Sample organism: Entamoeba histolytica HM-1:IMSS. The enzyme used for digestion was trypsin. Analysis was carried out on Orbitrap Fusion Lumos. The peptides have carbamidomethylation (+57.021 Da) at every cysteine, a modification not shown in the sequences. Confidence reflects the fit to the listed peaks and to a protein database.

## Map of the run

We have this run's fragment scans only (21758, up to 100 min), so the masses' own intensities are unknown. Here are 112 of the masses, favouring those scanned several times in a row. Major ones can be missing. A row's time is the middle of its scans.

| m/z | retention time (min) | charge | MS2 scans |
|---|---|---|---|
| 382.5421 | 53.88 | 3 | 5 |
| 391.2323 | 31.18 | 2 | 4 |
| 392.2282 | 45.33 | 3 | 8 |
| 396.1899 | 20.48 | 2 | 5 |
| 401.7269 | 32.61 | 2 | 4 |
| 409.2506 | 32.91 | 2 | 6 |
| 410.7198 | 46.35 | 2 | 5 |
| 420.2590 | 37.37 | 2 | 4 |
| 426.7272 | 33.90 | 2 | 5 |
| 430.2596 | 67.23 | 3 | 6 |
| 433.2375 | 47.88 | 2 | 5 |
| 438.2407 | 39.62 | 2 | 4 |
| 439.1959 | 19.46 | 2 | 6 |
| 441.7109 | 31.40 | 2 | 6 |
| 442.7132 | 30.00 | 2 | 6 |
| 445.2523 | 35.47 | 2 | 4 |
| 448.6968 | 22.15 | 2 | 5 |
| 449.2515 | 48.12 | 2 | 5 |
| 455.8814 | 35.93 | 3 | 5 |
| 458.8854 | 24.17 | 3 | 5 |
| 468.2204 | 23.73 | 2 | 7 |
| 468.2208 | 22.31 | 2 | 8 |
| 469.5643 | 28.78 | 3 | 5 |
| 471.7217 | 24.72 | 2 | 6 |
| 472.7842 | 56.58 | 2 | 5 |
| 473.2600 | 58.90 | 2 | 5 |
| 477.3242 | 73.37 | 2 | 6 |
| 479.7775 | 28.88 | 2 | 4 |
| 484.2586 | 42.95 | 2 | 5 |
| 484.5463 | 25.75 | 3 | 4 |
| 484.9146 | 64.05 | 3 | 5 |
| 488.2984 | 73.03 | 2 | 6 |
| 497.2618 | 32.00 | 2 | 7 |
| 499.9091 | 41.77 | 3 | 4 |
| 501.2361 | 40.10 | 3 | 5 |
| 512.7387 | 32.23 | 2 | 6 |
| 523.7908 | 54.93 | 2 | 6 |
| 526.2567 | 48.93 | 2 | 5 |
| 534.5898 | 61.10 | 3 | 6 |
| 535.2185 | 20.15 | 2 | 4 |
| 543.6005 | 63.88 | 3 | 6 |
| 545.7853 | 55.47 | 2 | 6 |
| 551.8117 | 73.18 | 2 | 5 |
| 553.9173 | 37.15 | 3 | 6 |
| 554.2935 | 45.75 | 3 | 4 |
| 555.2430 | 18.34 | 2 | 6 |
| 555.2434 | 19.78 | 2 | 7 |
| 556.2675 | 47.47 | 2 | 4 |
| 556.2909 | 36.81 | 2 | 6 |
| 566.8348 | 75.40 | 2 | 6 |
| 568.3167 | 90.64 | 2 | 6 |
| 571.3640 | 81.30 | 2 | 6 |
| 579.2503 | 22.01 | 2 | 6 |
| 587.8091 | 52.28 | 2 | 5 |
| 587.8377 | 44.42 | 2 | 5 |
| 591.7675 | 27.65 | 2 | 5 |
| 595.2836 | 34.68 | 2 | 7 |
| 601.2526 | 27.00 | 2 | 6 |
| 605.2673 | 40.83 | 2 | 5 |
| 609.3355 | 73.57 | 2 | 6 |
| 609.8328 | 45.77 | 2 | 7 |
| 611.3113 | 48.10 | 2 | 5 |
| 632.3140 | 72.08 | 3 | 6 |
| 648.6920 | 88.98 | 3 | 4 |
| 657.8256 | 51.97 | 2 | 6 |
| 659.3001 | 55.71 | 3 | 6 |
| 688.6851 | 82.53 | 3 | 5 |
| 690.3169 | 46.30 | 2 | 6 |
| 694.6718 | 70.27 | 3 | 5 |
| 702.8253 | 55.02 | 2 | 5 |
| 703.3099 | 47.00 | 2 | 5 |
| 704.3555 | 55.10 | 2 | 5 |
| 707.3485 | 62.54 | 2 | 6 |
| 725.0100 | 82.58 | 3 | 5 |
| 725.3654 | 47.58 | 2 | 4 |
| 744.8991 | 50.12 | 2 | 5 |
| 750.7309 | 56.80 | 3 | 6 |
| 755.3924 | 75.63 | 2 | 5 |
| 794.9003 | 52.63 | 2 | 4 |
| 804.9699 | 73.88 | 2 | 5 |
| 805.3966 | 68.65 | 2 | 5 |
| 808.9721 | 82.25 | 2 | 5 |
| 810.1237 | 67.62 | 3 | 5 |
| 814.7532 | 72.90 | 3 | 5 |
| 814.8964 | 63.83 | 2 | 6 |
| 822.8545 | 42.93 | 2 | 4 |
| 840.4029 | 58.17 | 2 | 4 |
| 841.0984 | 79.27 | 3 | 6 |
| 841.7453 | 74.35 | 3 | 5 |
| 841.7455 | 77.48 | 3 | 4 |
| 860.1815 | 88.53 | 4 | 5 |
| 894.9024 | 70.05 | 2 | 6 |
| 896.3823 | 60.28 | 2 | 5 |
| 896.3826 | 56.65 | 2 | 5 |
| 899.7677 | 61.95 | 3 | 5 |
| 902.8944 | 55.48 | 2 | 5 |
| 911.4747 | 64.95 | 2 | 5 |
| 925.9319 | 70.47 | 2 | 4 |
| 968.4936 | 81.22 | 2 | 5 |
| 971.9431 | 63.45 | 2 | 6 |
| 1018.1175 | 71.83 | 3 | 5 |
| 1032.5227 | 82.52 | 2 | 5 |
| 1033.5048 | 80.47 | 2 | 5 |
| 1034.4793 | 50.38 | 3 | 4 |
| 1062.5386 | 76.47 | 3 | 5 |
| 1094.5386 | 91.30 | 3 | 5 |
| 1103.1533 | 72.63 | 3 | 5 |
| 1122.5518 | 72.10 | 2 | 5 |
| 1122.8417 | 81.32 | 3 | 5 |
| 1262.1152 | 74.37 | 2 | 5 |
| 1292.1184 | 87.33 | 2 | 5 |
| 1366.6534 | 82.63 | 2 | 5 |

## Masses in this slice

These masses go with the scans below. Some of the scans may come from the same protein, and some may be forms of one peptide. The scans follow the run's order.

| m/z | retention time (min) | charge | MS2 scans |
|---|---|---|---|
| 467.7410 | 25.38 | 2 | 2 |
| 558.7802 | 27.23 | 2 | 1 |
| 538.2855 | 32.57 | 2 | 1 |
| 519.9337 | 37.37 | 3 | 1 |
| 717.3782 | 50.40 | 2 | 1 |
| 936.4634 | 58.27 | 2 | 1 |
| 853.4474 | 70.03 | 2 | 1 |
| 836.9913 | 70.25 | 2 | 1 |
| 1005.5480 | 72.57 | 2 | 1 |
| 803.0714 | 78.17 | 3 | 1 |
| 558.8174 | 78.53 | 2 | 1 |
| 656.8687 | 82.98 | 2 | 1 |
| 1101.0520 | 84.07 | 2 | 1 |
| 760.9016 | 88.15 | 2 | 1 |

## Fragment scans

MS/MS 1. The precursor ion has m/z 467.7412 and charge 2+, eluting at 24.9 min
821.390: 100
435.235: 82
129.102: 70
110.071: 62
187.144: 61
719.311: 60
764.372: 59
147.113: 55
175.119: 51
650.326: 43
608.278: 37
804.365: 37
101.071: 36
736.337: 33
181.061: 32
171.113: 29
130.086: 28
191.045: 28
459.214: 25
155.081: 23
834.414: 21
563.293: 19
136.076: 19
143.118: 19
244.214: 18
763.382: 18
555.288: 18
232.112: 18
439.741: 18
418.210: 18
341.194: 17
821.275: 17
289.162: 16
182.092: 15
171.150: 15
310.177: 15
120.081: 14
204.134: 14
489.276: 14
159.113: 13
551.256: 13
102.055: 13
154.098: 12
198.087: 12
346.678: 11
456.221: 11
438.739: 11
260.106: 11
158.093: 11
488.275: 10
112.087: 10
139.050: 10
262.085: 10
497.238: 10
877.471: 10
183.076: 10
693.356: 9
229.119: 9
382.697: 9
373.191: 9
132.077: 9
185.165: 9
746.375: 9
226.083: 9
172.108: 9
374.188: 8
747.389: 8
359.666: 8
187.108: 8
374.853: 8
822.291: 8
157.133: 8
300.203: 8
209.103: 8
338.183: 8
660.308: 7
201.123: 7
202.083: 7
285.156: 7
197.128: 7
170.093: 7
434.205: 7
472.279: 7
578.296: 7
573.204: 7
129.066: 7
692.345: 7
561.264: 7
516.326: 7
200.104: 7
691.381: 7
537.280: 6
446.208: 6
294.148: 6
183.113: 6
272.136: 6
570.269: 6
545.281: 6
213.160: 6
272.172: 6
Interpreted peaks: 175.119 [y1], 338.183 [y2], 435.235 [y3], 563.293 [y4], 650.326 [y5], 764.372 [y6], 821.390 [y7], 171.113 [b2], 285.156 [b3], 158.093 [y1-NH3], 418.210 [y3-NH3], 545.281 [y4-H2O], 804.365 [y7-NH3], 143.118 [a2], 101.071 [Imm-Q], 112.087 [Imm-R-NH3], 136.076 [Imm-Y]
Possible peptides:
1) LGNSQPYR: 99%
From: Uncharacterized protein (EHI_148570, C4LT27)
Probably co-isolated: NM(ox)CVIAHVDHGK, 3+, precursor 466.22. Ions: 147.113 [y1], 204.134 [y2], 262.085 [b2], 341.194 [y3], 456.221 [y4], 555.288 [y5], 692.345 [y6], 763.382 [y7]

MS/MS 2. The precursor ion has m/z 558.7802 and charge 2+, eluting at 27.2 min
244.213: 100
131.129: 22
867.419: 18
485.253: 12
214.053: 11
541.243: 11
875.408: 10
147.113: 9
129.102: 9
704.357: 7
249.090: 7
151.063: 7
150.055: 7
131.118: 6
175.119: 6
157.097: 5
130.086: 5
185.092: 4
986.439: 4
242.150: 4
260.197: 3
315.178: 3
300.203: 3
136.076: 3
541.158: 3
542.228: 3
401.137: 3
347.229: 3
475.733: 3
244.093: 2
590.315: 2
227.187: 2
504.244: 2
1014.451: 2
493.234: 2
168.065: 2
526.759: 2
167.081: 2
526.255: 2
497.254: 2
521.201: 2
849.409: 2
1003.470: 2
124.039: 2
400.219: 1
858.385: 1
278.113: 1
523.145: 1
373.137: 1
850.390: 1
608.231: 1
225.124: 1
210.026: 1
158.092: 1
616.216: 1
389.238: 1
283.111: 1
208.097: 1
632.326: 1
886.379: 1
Interpreted peaks: 147.113 [y1], 260.197 [y2], 389.238 [y3], 632.326 [y5], 875.408 [y7], 1003.470 [y8], 242.150 [b2], 129.102 [y1-H2O], 130.086 [y1-NH3], 858.385 [y7-NH3], 986.439 [y8-NH3], 493.234 [y8-H2O^2], 225.124 [b2-NH3]
Possible peptides:
1) LQNENEELK: 90%
From: Viral A-type inclusion protein repeat, putative (EHI_072050, C4M610)
Probably co-isolated: TM(ox)YNNESIK, 2+, precursor 558.26. Ions: 249.090 [b2], 347.229 [y3], 590.315 [y5], 704.357 [y6], 867.419 [y7], 1014.451 [y8]

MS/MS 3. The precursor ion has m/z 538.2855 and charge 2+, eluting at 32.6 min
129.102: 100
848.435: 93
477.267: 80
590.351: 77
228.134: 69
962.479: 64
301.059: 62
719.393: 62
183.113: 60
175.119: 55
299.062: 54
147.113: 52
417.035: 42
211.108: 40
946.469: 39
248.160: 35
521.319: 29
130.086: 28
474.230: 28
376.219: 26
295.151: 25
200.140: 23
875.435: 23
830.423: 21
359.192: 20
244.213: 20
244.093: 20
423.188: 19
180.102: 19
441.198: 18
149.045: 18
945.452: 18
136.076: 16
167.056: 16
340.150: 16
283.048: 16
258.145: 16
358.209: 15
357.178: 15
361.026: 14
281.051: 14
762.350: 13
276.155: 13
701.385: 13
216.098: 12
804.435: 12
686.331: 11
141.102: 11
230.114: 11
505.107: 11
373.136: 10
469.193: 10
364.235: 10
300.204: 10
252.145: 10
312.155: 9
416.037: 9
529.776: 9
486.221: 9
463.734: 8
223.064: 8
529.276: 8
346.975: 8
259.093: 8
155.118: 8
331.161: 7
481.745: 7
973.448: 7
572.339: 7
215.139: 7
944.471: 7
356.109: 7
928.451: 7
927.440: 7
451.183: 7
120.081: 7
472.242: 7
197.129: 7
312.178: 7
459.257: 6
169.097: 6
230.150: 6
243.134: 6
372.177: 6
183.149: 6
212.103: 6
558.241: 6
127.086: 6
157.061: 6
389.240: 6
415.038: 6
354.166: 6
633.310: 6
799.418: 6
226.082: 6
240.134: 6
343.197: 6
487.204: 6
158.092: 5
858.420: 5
Interpreted peaks: 147.113 [y1], 248.160 [y2], 376.219 [y3], 477.267 [y4], 590.351 [y5], 719.393 [y6], 848.435 [y7], 962.479 [y8], 481.745 [y8^2], 228.134 [b2], 357.178 [b3], 486.221 [b4], 129.102 [y1-H2O], 130.086 [y1-NH3], 230.150 [y2-H2O], 358.209 [y3-H2O], 359.192 [y3-NH3], 459.257 [y4-H2O], 572.339 [y5-H2O], 701.385 [y6-H2O], 830.423 [y7-H2O], 944.471 [y8-H2O], 945.452 [y8-NH3], 211.108 [b2-NH3], 340.150 [b3-NH3], 469.193 [b4-NH3], 200.140 [a2], 529.276 [p-H2O^2], 529.776 [p-NH3^2], 197.129 [internal-LT-H2O], 212.103 [internal-TQ-H2O], 215.139 [internal-LT], 216.098 [internal-NE-CO], 226.082 [internal-NE-H2O], 230.114 [internal-TQ], 243.134 [internal-EL], 244.093 [internal-NE], 259.093 [internal-EE], 331.161 [internal-TQT], 343.197 [internal-LTQ], 354.166 [internal-EEL-H2O], 372.177 [internal-EEL], 373.136 [internal-NEE], 472.242 [internal-ELTQ]
Possible peptides:
1) LNEELTQTK: 99%
From: Viral A-type inclusion protein repeat, putative (EHI_072050, C4M610)
Probably co-isolated: KALEDEIEK, 2+, precursor 537.79. Ions: 276.155 [y2], 389.240 [y3], 633.310 [y5], 686.331 [b6], 762.350 [y6], 799.418 [b7], 875.435 [y7], 946.469 [y8]

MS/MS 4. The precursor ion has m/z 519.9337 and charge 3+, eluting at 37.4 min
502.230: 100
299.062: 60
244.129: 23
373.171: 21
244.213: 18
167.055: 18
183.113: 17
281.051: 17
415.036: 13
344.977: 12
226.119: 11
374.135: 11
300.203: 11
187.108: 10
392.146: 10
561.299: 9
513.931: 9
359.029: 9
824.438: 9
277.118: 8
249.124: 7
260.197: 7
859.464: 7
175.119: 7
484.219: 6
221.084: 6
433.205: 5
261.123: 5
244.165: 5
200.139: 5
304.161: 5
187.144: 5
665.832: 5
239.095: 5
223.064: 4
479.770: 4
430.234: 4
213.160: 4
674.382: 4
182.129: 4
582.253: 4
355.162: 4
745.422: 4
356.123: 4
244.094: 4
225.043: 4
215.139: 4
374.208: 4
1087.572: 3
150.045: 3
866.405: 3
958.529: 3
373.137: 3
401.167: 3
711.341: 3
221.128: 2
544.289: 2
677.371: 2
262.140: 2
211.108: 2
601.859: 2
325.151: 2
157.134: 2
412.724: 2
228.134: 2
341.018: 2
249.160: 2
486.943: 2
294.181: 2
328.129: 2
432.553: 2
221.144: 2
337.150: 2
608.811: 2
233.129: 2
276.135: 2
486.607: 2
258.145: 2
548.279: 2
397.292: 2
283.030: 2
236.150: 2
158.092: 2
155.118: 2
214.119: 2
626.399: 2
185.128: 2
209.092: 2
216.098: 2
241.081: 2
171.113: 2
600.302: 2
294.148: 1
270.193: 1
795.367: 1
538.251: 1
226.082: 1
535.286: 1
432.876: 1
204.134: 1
Interpreted peaks: 175.119 [y1], 304.161 [y2], 433.205 [y3], 561.299 [y4], 674.382 [y5], 745.422 [y6], 859.464 [y7], 430.234 [y7^2], 958.529 [y8], 479.770 [y8^2], 1087.572 [y9], 544.289 [y9^2], 608.811 [y10^2], 665.832 [y11^2], 228.134 [b2], 158.092 [y1-NH3], 535.286 [y9-H2O^2], 600.302 [y10-NH3^2], 211.108 [b2-NH3], 325.151 [b3-NH3], 582.253 [b5-H2O], 795.367 [b7-H2O], 866.405 [b8-H2O], 200.139 [a2], 513.931 [p-H2O^3]
Possible peptides:
1) QVNEEVNAIKEER: 99%
From: Viral A-type inclusion protein repeat, putative (EHI_072050, C4M610)

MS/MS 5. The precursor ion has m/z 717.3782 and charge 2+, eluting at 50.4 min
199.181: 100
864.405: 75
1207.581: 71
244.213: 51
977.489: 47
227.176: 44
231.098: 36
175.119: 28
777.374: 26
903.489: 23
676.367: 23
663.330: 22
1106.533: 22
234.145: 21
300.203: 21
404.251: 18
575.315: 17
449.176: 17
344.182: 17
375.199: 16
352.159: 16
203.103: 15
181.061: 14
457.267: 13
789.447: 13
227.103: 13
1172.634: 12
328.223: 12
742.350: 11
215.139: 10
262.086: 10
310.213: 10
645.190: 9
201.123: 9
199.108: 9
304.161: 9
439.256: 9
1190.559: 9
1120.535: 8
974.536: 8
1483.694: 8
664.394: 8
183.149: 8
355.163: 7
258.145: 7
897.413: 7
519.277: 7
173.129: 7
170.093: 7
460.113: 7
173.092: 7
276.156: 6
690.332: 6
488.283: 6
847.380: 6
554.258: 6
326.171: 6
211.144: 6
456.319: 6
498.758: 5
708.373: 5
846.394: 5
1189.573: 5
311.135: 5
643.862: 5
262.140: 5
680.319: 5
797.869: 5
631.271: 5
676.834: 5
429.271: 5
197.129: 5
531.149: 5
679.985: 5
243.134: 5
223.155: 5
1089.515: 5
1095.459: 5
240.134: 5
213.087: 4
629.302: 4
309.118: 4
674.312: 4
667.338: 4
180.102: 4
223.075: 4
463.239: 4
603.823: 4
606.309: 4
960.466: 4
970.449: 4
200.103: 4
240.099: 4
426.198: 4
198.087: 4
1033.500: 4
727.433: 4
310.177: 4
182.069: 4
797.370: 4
Interpreted peaks: 234.145 [y2], 404.251 [y4], 519.277 [y5], 606.309 [y6], 663.330 [y7], 777.374 [y8], 864.405 [y9], 977.489 [y10], 1106.533 [y11], 1207.581 [y12], 227.176 [b2], 328.223 [b3], 457.267 [b4], 846.394 [y9-H2O], 847.380 [y9-NH3], 960.466 [y10-NH3], 1089.515 [y11-NH3], 1189.573 [y12-H2O], 1190.559 [y12-NH3], 310.213 [b3-H2O], 439.256 [b4-H2O], 199.181 [a2], 429.271 [a4], 708.373 [p-H2O^2], 173.129 [internal-LS-CO], 197.129 [internal-IT-H2O], 201.123 [internal-LS], 203.103 [internal-TE-CO], 213.087 [internal-TE-H2O], 215.139 [internal-IT], 231.098 [internal-TE], 240.134 [internal-GIS-H2O], 243.134 [internal-EL], 258.145 [internal-GIS], 326.171 [internal-ITE-H2O], 344.182 [internal-ITE]
Possible peptides:
1) LITELSNGSDGISK: 99%
From: Viral A-type inclusion protein repeat, putative (EHI_072050, C4M610)

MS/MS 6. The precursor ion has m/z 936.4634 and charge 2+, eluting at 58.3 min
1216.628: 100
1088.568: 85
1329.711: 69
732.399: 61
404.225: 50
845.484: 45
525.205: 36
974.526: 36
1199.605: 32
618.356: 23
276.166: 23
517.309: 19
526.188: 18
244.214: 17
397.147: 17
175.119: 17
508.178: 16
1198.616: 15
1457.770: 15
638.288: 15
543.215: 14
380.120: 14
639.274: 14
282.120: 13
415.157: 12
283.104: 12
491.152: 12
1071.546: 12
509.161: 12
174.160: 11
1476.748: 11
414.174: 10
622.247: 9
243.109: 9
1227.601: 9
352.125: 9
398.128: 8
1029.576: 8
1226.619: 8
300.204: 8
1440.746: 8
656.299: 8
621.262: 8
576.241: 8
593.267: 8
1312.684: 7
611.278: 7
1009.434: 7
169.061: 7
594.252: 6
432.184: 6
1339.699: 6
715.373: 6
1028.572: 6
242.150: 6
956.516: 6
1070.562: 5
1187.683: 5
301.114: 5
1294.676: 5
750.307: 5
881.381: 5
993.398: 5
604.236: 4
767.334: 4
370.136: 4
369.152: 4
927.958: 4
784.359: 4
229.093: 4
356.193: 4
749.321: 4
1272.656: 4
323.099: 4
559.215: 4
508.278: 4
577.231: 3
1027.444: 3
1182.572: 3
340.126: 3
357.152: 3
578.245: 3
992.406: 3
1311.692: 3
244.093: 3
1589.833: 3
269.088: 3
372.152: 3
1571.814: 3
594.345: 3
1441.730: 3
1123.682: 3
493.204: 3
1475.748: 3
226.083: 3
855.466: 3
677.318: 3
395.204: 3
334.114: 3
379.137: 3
Interpreted peaks: 175.119 [y1], 276.166 [y2], 404.225 [y3], 517.309 [y4], 618.356 [y5], 732.399 [y6], 845.484 [y7], 974.526 [y8], 1088.568 [y9], 1216.628 [y10], 1329.711 [y11], 1457.770 [y12], 1571.814 [y13], 301.114 [b3], 415.157 [b4], 543.215 [b5], 656.299 [b6], 784.359 [b7], 1027.444 [b9], 715.373 [y6-NH3], 956.516 [y8-H2O], 1070.562 [y9-H2O], 1071.546 [y9-NH3], 1198.616 [y10-H2O], 1199.605 [y10-NH3], 1311.692 [y11-H2O], 1312.684 [y11-NH3], 1440.746 [y12-NH3], 169.061 [b2-H2O], 283.104 [b3-H2O], 397.147 [b4-H2O], 398.128 [b4-NH3], 525.205 [b5-H2O], 526.188 [b5-NH3], 638.288 [b6-H2O], 639.274 [b6-NH3], 767.334 [b7-NH3], 881.381 [b8-NH3], 1009.434 [b9-H2O], 927.958 [p-NH3^2], 226.083 [internal-NE-H2O], 229.093 [internal-NN], 242.150 [internal-QL], 243.109 [internal-NQ], 244.093 [internal-NE], 356.193 [internal-NQL], 357.152 [internal-NNQ], 372.152 [internal-QNE], 414.174 [internal-GNNQ]
Possible peptides:
1) EGNNQLQNEINTIQTR: 99%
From: Viral A-type inclusion protein repeat, putative (EHI_072050, C4M610)

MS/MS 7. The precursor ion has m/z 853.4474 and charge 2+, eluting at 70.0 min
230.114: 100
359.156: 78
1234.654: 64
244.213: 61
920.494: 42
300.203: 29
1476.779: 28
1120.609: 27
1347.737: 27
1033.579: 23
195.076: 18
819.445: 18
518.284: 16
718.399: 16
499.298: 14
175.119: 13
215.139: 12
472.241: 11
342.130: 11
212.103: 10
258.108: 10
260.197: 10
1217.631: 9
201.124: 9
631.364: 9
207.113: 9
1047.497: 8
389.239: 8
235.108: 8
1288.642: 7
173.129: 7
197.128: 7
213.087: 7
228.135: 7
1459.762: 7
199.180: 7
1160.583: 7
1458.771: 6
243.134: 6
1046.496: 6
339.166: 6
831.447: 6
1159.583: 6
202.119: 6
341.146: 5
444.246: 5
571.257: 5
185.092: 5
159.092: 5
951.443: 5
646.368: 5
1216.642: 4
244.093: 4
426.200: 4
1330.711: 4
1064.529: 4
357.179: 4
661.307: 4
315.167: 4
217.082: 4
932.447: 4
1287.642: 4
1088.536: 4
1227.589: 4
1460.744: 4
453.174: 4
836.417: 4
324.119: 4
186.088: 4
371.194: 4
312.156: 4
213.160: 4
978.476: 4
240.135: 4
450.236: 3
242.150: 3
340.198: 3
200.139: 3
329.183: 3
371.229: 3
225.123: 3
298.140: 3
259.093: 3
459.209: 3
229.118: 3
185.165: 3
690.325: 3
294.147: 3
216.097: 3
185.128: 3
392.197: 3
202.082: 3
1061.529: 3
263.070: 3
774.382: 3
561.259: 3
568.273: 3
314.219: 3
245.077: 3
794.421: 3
Interpreted peaks: 260.197 [y2], 389.239 [y3], 518.284 [y4], 631.364 [y5], 718.399 [y6], 819.445 [y7], 920.494 [y8], 1033.579 [y9], 1120.609 [y10], 1234.654 [y11], 1347.737 [y12], 1476.779 [y13], 230.114 [b2], 359.156 [b3], 472.241 [b4], 371.229 [y3-H2O], 1216.642 [y11-H2O], 1217.631 [y11-NH3], 1330.711 [y12-NH3], 1458.771 [y13-H2O], 1459.762 [y13-NH3], 212.103 [b2-H2O], 213.087 [b2-NH3], 341.146 [b3-H2O], 342.130 [b3-NH3], 568.273 [b5-H2O], 202.119 [a2], 444.246 [a4], 173.129 [internal-SL-CO], 197.128 [internal-LT-H2O], 200.139 [internal-IN-CO], 201.124 [internal-SL], 202.082 [internal-NS], 215.139 [internal-LT], 225.123 [internal-EI-H2O], 228.135 [internal-IN], 243.134 [internal-EI], 258.108 [internal-QE], 259.093 [internal-EE], 315.167 [internal-INS], 339.166 [internal-EIN-H2O], 357.179 [internal-EIN], 371.194 [internal-QEI], 459.209 [internal-SIEE]
Possible peptides:
1) TQEINSLTTSIEELK: 99%
From: Viral A-type inclusion protein repeat, putative (EHI_072050, C4M610)

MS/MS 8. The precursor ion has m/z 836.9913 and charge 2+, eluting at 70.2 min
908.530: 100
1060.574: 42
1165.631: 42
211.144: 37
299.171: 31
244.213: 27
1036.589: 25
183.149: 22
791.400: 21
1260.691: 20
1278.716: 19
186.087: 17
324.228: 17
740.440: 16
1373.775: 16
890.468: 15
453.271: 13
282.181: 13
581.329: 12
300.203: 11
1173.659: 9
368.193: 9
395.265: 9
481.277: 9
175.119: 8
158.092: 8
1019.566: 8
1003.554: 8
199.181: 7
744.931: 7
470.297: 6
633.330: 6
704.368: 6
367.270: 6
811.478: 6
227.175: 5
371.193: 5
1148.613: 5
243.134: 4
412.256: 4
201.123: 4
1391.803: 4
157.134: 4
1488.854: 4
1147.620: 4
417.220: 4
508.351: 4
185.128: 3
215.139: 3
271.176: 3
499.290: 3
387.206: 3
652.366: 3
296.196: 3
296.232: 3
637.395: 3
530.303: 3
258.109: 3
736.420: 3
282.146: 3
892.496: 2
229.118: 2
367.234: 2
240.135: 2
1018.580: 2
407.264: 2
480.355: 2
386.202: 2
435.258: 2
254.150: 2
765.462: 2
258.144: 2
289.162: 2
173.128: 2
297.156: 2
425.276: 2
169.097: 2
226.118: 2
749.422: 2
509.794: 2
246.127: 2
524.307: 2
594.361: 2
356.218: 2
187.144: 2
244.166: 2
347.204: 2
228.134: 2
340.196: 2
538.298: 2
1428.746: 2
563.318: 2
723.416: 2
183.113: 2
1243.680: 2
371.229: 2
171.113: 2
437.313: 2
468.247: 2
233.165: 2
Interpreted peaks: 175.119 [y1], 289.162 [y2], 417.220 [y3], 530.303 [y4], 740.440 [y6], 811.478 [y7], 908.530 [y8], 1036.589 [y9], 1165.631 [y10], 1278.716 [y11], 1391.803 [y12], 1488.854 [y13], 744.931 [y13^2], 185.128 [b2], 282.181 [b3], 395.265 [b4], 508.351 [b5], 637.395 [b6], 158.092 [y1-NH3], 723.416 [y6-NH3], 1019.566 [y9-NH3], 1147.620 [y10-H2O], 1148.613 [y10-NH3], 736.420 [y13-NH3^2], 157.134 [a2], 367.270 [a4], 480.355 [a5], 169.097 [internal-AP], 183.149 [internal-PL-CO], 199.181 [internal-LI-CO], 211.144 [internal-PL], 215.139 [internal-IE-CO], 226.118 [internal-QP], 227.175 [internal-LI], 243.134 [internal-IE], 258.109 [internal-EQ], 297.156 [internal-QPA], 324.228 [internal-PLI], 356.218 [internal-LIE], 371.193 [internal-IEQ], 453.271 [internal-PLIE], 468.247 [internal-IEQP], 581.329 [internal-PLIEQ]
Possible peptides:
1) LAPLIEQPAPLLQNR: 99%
From: Uncharacterized protein (EHI_064620, C4M0C8)
Probably co-isolated: NAILSIGLVSAGTQATR, 2+, precursor 836.47. Ions: 186.087 [b2], 299.171 [b3], 347.204 [y3], 412.256 [b4], 499.290 [b5], 633.330 [y6], 704.368 [y7], 791.400 [y8], 890.468 [y9], 1003.554 [y10], 1060.574 [y11], 1173.659 [y12], 1260.691 [y13], 1373.775 [y14]

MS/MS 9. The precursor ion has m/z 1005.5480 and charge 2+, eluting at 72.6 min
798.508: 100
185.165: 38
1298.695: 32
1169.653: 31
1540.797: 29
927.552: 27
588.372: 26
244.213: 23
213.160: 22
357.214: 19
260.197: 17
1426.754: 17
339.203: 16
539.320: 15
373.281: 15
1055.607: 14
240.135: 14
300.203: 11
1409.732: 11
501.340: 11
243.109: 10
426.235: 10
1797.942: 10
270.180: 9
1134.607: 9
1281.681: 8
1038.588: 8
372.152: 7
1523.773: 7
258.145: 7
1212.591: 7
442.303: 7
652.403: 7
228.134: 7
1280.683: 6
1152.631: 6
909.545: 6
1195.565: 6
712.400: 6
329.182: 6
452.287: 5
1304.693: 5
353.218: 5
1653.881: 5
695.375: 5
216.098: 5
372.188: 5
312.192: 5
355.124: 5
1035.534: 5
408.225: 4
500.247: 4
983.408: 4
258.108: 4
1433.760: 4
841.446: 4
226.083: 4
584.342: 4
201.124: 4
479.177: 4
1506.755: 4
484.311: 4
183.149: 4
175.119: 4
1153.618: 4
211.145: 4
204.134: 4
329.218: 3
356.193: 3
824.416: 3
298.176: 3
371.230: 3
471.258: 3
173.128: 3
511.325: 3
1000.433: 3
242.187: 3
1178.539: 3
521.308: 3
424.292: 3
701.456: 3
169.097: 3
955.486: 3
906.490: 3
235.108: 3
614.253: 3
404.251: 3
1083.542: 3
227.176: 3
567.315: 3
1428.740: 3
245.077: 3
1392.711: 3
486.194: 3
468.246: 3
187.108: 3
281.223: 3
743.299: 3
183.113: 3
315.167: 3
Interpreted peaks: 260.197 [y2], 373.281 [y3], 501.340 [y4], 588.372 [y5], 701.456 [y6], 798.508 [y7], 927.552 [y8], 1055.607 [y9], 1169.653 [y10], 1298.695 [y11], 1426.754 [y12], 1540.797 [y13], 1653.881 [y14], 1797.942 [y16], 213.160 [b2], 270.180 [b3], 357.214 [b4], 584.342 [b6], 712.400 [b7], 841.446 [b8], 955.486 [b9], 1083.542 [b10], 1212.591 [b11], 484.311 [y4-NH3], 909.545 [y8-H2O], 1038.588 [y9-NH3], 1152.631 [y10-NH3], 1280.683 [y11-H2O], 1281.681 [y11-NH3], 1409.732 [y12-NH3], 1523.773 [y13-NH3], 339.203 [b4-H2O], 452.287 [b5-H2O], 567.315 [b6-NH3], 695.375 [b7-NH3], 824.416 [b8-NH3], 1195.565 [b11-NH3], 185.165 [a2], 242.187 [a3], 329.218 [a4], 173.128 [internal-SL-CO], 183.113 [internal-SL-H2O], 183.149 [internal-PL-CO], 201.124 [internal-SL], 211.145 [internal-PL], 216.098 [internal-SQ], 227.176 [internal-LL], 228.134 [internal-LN], 240.135 [internal-IGS-H2O], 243.109 [internal-NQ], 258.108 [internal-QE], 258.145 [internal-IGS], 298.176 [internal-PLS], 315.167 [internal-SLN], 329.182 [internal-LSQ], 356.193 [internal-LNQ], 371.230 [internal-IGSL], 372.152 [internal-NQE], 372.188 [internal-GSLN], 426.235 [internal-PLSQ], 468.246 [internal-QEPL], 486.194 [internal-NQEN], 539.320 [internal-PLSQL], 652.403 [internal-PLSQLL]
Possible peptides:
1) VIGSLNQENQEPLSQLLK: 99%
From: Uncharacterized protein (EHI_064620, C4M0C8)

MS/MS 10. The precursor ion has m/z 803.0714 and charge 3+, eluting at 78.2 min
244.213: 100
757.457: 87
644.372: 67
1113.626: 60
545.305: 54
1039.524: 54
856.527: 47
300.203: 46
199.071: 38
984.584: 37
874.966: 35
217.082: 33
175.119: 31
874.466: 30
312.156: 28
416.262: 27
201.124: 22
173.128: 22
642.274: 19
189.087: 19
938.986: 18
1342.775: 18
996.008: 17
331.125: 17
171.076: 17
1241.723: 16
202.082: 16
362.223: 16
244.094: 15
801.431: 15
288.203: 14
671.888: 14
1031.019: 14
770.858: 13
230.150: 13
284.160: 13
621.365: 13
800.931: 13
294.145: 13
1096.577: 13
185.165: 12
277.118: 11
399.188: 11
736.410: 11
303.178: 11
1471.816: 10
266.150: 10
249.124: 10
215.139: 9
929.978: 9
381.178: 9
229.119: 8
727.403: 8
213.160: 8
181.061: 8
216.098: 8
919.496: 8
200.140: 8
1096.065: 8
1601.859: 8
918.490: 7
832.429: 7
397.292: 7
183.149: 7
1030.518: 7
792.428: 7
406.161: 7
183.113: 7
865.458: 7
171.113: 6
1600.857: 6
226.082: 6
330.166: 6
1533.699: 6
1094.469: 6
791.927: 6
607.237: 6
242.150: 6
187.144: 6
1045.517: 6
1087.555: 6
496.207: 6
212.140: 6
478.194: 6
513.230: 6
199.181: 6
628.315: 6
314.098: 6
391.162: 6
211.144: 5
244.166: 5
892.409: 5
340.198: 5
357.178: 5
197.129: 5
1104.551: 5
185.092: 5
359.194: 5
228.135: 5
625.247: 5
Interpreted peaks: 175.119 [y1], 303.178 [y2], 416.262 [y3], 545.305 [y4], 644.372 [y5], 757.457 [y6], 856.527 [y7], 984.584 [y8], 1113.626 [y9], 1241.723 [y10], 621.365 [y10^2], 1342.775 [y11], 671.888 [y11^2], 1471.816 [y12], 736.410 [y12^2], 1600.857 [y13], 800.931 [y13^2], 874.466 [y14^2], 938.986 [y15^2], 996.008 [y16^2], 1039.524 [y17^2], 1096.065 [y18^2], 217.082 [b2], 330.166 [b3], 727.403 [y12-H2O^2], 791.927 [y13-H2O^2], 865.458 [y14-H2O^2], 929.978 [y15-H2O^2], 1030.518 [y17-H2O^2], 1031.019 [y17-NH3^2], 1087.555 [y18-NH3^2], 199.071 [b2-H2O], 312.156 [b3-H2O], 399.188 [b4-H2O], 513.230 [b5-H2O], 642.274 [b6-H2O], 189.087 [a2], 173.128 [internal-SI-CO], 183.113 [internal-SI-H2O], 185.165 [internal-VL-CO], 200.140 [internal-QV-CO], 201.124 [internal-SI], 202.082 [internal-SN], 212.140 [internal-TK-H2O], 213.160 [internal-VL], 216.098 [internal-NE-CO], 226.082 [internal-NE-H2O], 228.135 [internal-QV], 229.119 [internal-VE], 230.150 [internal-TK], 242.150 [internal-LQ], 244.094 [internal-NE], 249.124 [internal-EF-CO], 277.118 [internal-EF], 331.125 [internal-SNE], 357.178 [internal-EQV], 359.194 [internal-ETK], 391.162 [internal-NEF], 406.161 [internal-EFE], 478.194 [internal-SNEF], 792.428 [y13-H2O^2 isotope], 801.431 [y13^2 isotope], 874.966 [y14^2 isotope], 1601.859 [y13 isotope]
Possible peptides:
1) ESISNEFEETKEQVLVELQR: 99%
From: Viral A-type inclusion protein repeat, putative (EHI_072050, C4M610)

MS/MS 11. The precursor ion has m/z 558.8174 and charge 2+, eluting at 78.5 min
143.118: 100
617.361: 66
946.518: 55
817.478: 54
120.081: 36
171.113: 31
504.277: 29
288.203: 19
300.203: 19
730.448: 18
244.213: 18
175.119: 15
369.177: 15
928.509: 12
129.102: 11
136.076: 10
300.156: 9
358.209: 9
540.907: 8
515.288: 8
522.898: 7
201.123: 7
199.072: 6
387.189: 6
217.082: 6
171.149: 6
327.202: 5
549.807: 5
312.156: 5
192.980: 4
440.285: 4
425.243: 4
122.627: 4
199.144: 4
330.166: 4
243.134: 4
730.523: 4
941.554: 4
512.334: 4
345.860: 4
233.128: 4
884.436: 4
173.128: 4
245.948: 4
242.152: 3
Interpreted peaks: 175.119 [y1], 288.203 [y2], 504.277 [y4], 617.361 [y5], 730.448 [y6], 817.478 [y7], 946.518 [y8], 171.113 [b2], 300.156 [b3], 387.189 [b4], 928.509 [y8-H2O], 369.177 [b4-H2O], 143.118 [a2], 549.807 [p-H2O^2], 173.128 [internal-SI-CO], 199.072 [internal-ES-H2O], 201.123 [internal-SI], 217.082 [internal-ES], 243.134 [internal-IE], 312.156 [internal-IES-H2O], 330.166 [internal-IES]
Possible peptides:
1) GIESILSELR: 99%
From: Uncharacterized protein (EHI_177640, C4LY17)

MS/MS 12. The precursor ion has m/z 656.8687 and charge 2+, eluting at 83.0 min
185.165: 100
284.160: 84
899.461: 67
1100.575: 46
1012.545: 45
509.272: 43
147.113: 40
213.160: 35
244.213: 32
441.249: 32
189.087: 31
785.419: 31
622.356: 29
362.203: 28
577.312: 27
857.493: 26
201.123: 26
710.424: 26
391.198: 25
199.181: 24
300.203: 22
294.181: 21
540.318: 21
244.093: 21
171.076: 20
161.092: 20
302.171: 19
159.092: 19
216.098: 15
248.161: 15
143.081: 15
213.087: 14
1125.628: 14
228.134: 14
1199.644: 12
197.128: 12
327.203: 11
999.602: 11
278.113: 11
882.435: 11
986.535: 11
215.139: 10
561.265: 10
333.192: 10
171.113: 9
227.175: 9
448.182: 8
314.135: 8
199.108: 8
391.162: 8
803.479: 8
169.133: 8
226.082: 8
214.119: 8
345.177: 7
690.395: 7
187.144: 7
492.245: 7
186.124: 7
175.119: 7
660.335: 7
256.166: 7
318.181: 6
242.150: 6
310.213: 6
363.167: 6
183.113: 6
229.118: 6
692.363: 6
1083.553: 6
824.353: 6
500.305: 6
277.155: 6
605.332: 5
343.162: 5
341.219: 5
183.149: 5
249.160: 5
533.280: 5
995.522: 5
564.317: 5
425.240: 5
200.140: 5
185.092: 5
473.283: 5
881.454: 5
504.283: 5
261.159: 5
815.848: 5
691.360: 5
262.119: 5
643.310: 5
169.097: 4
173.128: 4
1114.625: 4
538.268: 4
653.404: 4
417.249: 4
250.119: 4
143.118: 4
Interpreted peaks: 147.113 [y1], 294.181 [y2], 441.249 [y3], 540.318 [y4], 653.404 [y5], 710.424 [y6], 857.493 [y7], 986.535 [y8], 1100.575 [y9], 1199.644 [y10], 213.160 [b2], 327.203 [b3], 660.335 [b6], 277.155 [y2-NH3], 1083.553 [y9-NH3], 643.310 [b6-NH3], 185.165 [a2], 318.181 [internal-FGI], 343.162 [internal-VNE], 391.162 [internal-NEF], 417.249 [internal-FGIV], 448.182 [internal-NEFG]
Possible peptides:
1) IVNEFGIVFFK: 99%
From: Nicotinamide-nucleotide adenylyltransferase (EHI_010950, B1N570)
Probably co-isolated: STLLNYLFNTK, 2+, precursor 657.36. Ions: 189.087 [b2], 248.161 [y2], 302.171 [b3], 362.203 [y3], 509.272 [y4], 622.356 [y5], 692.363 [b6], 785.419 [y6], 899.461 [y7], 1012.545 [y8], 1125.628 [y9]

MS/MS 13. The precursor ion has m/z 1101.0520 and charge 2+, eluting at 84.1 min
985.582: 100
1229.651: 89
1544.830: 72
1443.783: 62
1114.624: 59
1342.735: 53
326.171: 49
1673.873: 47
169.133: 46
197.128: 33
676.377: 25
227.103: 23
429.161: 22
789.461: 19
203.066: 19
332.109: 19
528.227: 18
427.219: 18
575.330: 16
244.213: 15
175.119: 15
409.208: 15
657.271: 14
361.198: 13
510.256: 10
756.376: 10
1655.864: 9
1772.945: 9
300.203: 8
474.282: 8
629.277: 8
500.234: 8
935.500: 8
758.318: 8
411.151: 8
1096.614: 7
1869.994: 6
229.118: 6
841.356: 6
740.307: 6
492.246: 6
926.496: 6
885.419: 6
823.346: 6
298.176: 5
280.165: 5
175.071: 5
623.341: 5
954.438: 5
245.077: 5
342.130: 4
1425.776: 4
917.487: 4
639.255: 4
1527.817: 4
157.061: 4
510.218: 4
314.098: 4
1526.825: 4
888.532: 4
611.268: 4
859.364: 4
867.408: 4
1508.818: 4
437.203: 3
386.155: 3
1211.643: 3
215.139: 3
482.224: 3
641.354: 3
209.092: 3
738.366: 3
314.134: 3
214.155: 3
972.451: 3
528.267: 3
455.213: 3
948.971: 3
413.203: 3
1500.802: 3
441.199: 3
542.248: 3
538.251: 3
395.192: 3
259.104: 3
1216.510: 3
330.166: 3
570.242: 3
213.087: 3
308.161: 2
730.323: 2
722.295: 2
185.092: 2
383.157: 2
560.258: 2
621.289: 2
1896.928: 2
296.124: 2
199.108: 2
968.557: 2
Interpreted peaks: 175.119 [y1], 361.198 [y2], 474.282 [y3], 575.330 [y4], 676.377 [y5], 789.461 [y6], 888.532 [y7], 985.582 [y8], 1114.624 [y9], 1229.651 [y10], 1342.735 [y11], 1443.783 [y12], 1544.830 [y13], 1673.873 [y14], 1772.945 [y15], 1869.994 [y16], 935.500 [y16^2], 203.066 [b2], 332.109 [b3], 429.161 [b4], 528.227 [b5], 657.271 [b6], 758.318 [b7], 859.364 [b8], 972.451 [b9], 1216.510 [b11], 968.557 [y8-NH3], 1096.614 [y9-H2O], 1211.643 [y10-H2O], 1425.776 [y12-H2O], 1526.825 [y13-H2O], 1527.817 [y13-NH3], 1655.864 [y14-H2O], 926.496 [y16-H2O^2], 314.098 [b3-H2O], 411.151 [b4-H2O], 510.218 [b5-H2O], 639.255 [b6-H2O], 740.307 [b7-H2O], 841.356 [b8-H2O], 954.438 [b9-H2O], 175.071 [a2], 500.234 [a5], 629.277 [a6], 730.323 [a7], 169.133 [internal-PV-CO], 197.128 [internal-PV], 199.108 [internal-EP-CO], 209.092 [internal-EP-H2O], 215.139 [internal-TL], 227.103 [internal-EP], 229.118 [internal-VE], 245.077 [internal-DE], 308.161 [internal-EPV-H2O], 326.171 [internal-EPV], 330.166 [internal-VET], 342.130 [internal-DEP], 427.219 [internal-PVET], 441.199 [internal-DEPV], 455.213 [internal-EPVE], 528.267 [internal-PVETT], 641.354 [internal-PVETTL]
Possible peptides:
1) SDEPVETTLDEPVLTTLWR: 99%
From: Protein YIPF (EHI_092140, C4LUX9)

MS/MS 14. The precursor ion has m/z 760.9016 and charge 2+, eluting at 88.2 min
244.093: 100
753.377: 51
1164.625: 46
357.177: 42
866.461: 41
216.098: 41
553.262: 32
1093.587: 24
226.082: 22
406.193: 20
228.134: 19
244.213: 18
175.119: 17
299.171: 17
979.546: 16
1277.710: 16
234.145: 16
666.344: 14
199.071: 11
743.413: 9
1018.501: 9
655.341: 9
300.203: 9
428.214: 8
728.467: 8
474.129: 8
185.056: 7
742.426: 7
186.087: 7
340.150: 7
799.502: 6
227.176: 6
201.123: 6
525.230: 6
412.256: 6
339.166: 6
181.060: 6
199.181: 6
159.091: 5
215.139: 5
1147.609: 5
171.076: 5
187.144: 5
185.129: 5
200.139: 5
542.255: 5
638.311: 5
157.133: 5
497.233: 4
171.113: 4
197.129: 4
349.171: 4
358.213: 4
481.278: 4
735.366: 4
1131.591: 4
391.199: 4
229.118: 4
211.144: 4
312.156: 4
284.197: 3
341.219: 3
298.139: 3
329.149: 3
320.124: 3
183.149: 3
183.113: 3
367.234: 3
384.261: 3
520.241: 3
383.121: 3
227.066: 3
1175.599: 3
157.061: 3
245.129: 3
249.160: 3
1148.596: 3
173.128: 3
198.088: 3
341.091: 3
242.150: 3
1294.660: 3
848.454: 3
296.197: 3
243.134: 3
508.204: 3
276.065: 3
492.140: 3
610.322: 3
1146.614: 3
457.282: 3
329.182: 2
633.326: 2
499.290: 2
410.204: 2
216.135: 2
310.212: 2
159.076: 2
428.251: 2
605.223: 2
Interpreted peaks: 234.145 [y2], 349.171 [y3], 406.193 [y4], 553.262 [y5], 666.344 [y6], 753.377 [y7], 866.461 [y8], 979.546 [y9], 1093.587 [y10], 1164.625 [y11], 1277.710 [y12], 244.093 [b2], 357.177 [b3], 428.214 [b4], 542.255 [b5], 655.341 [b6], 216.135 [y2-H2O], 735.366 [y7-H2O], 848.454 [y8-H2O], 1146.614 [y11-H2O], 1147.609 [y11-NH3], 226.082 [b2-H2O], 227.066 [b2-NH3], 339.166 [b3-H2O], 340.150 [b3-NH3], 410.204 [b4-H2O], 525.230 [b5-NH3], 638.311 [b6-NH3], 216.098 [a2], 329.182 [a3], 157.133 [internal-IA-CO], 173.128 [internal-IS-CO], 183.113 [internal-IS-H2O], 185.129 [internal-IA], 186.087 [internal-AN], 199.181 [internal-LI-CO], 200.139 [internal-NL-CO], 201.123 [internal-IS], 215.139 [internal-EI-CO], 227.176 [internal-LI], 228.134 [internal-NL], 243.134 [internal-EI], 299.171 [internal-IAN], 320.124 [internal-FGD], 341.219 [internal-NLI], 412.256 [internal-IANL], 428.251 [internal-NLIS]
Possible peptides:
1) NEIANLISLFGDSK: 99%
From: Profilin (EHI_109900, C4M3K9)

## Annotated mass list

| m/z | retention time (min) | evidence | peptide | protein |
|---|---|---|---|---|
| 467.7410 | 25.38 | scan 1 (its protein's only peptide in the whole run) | LGNSQPYR | Uncharacterized protein (C4LT27) (rests on one peptide) |
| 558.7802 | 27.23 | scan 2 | LQNENEELK | Viral A-type inclusion protein repeat, putative (C4M610) |
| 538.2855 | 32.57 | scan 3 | LNEELTQTK | Viral A-type inclusion protein repeat, putative (C4M610) |
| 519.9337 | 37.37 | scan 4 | QVNEEVNAIKEER | Viral A-type inclusion protein repeat, putative (C4M610) |
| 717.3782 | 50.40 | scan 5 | LITELSNGSDGISK | Viral A-type inclusion protein repeat, putative (C4M610) |
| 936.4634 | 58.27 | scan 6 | EGNNQLQNEINTIQTR | Viral A-type inclusion protein repeat, putative (C4M610) |
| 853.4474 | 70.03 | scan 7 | TQEINSLTTSIEELK | Viral A-type inclusion protein repeat, putative (C4M610) |
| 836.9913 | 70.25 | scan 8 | LAPLIEQPAPLLQNR | Uncharacterized protein (C4M0C8) |
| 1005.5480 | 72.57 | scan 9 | VIGSLNQENQEPLSQLLK | Uncharacterized protein (C4M0C8) |
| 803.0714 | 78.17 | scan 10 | ESISNEFEETKEQVLVELQR | Viral A-type inclusion protein repeat, putative (C4M610) |
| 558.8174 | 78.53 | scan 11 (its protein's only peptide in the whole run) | GIESILSELR | Uncharacterized protein (C4LY17) (rests on one peptide) |
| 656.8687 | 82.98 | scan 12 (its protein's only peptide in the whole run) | IVNEFGIVFFK | Nicotinamide-nucleotide adenylyltransferase (B1N570) (rests on one peptide) |
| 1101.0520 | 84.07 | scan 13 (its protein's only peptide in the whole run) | SDEPVETTLDEPVLTTLWR | Protein YIPF (C4LUX9) (rests on one peptide) |
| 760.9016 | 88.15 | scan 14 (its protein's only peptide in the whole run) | NEIANLISLFGDSK | Profilin (C4M3K9) (rests on one peptide) |

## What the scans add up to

- Scans 2, 3, 4, 5, 6, 7 and 10: 7 peptides of Viral A-type inclusion protein repeat, putative (EHI_072050, C4M610). These scans cover residues 189-197, 347-369, 426-441, 1022-1036, 1491-1503 and 1648-1667 of its 1813 residues.
- Scans 8 and 9: 2 peptides of Uncharacterized protein (EHI_064620, C4M0C8). These scans cover residues 214-228 and 399-416 of its 549 residues.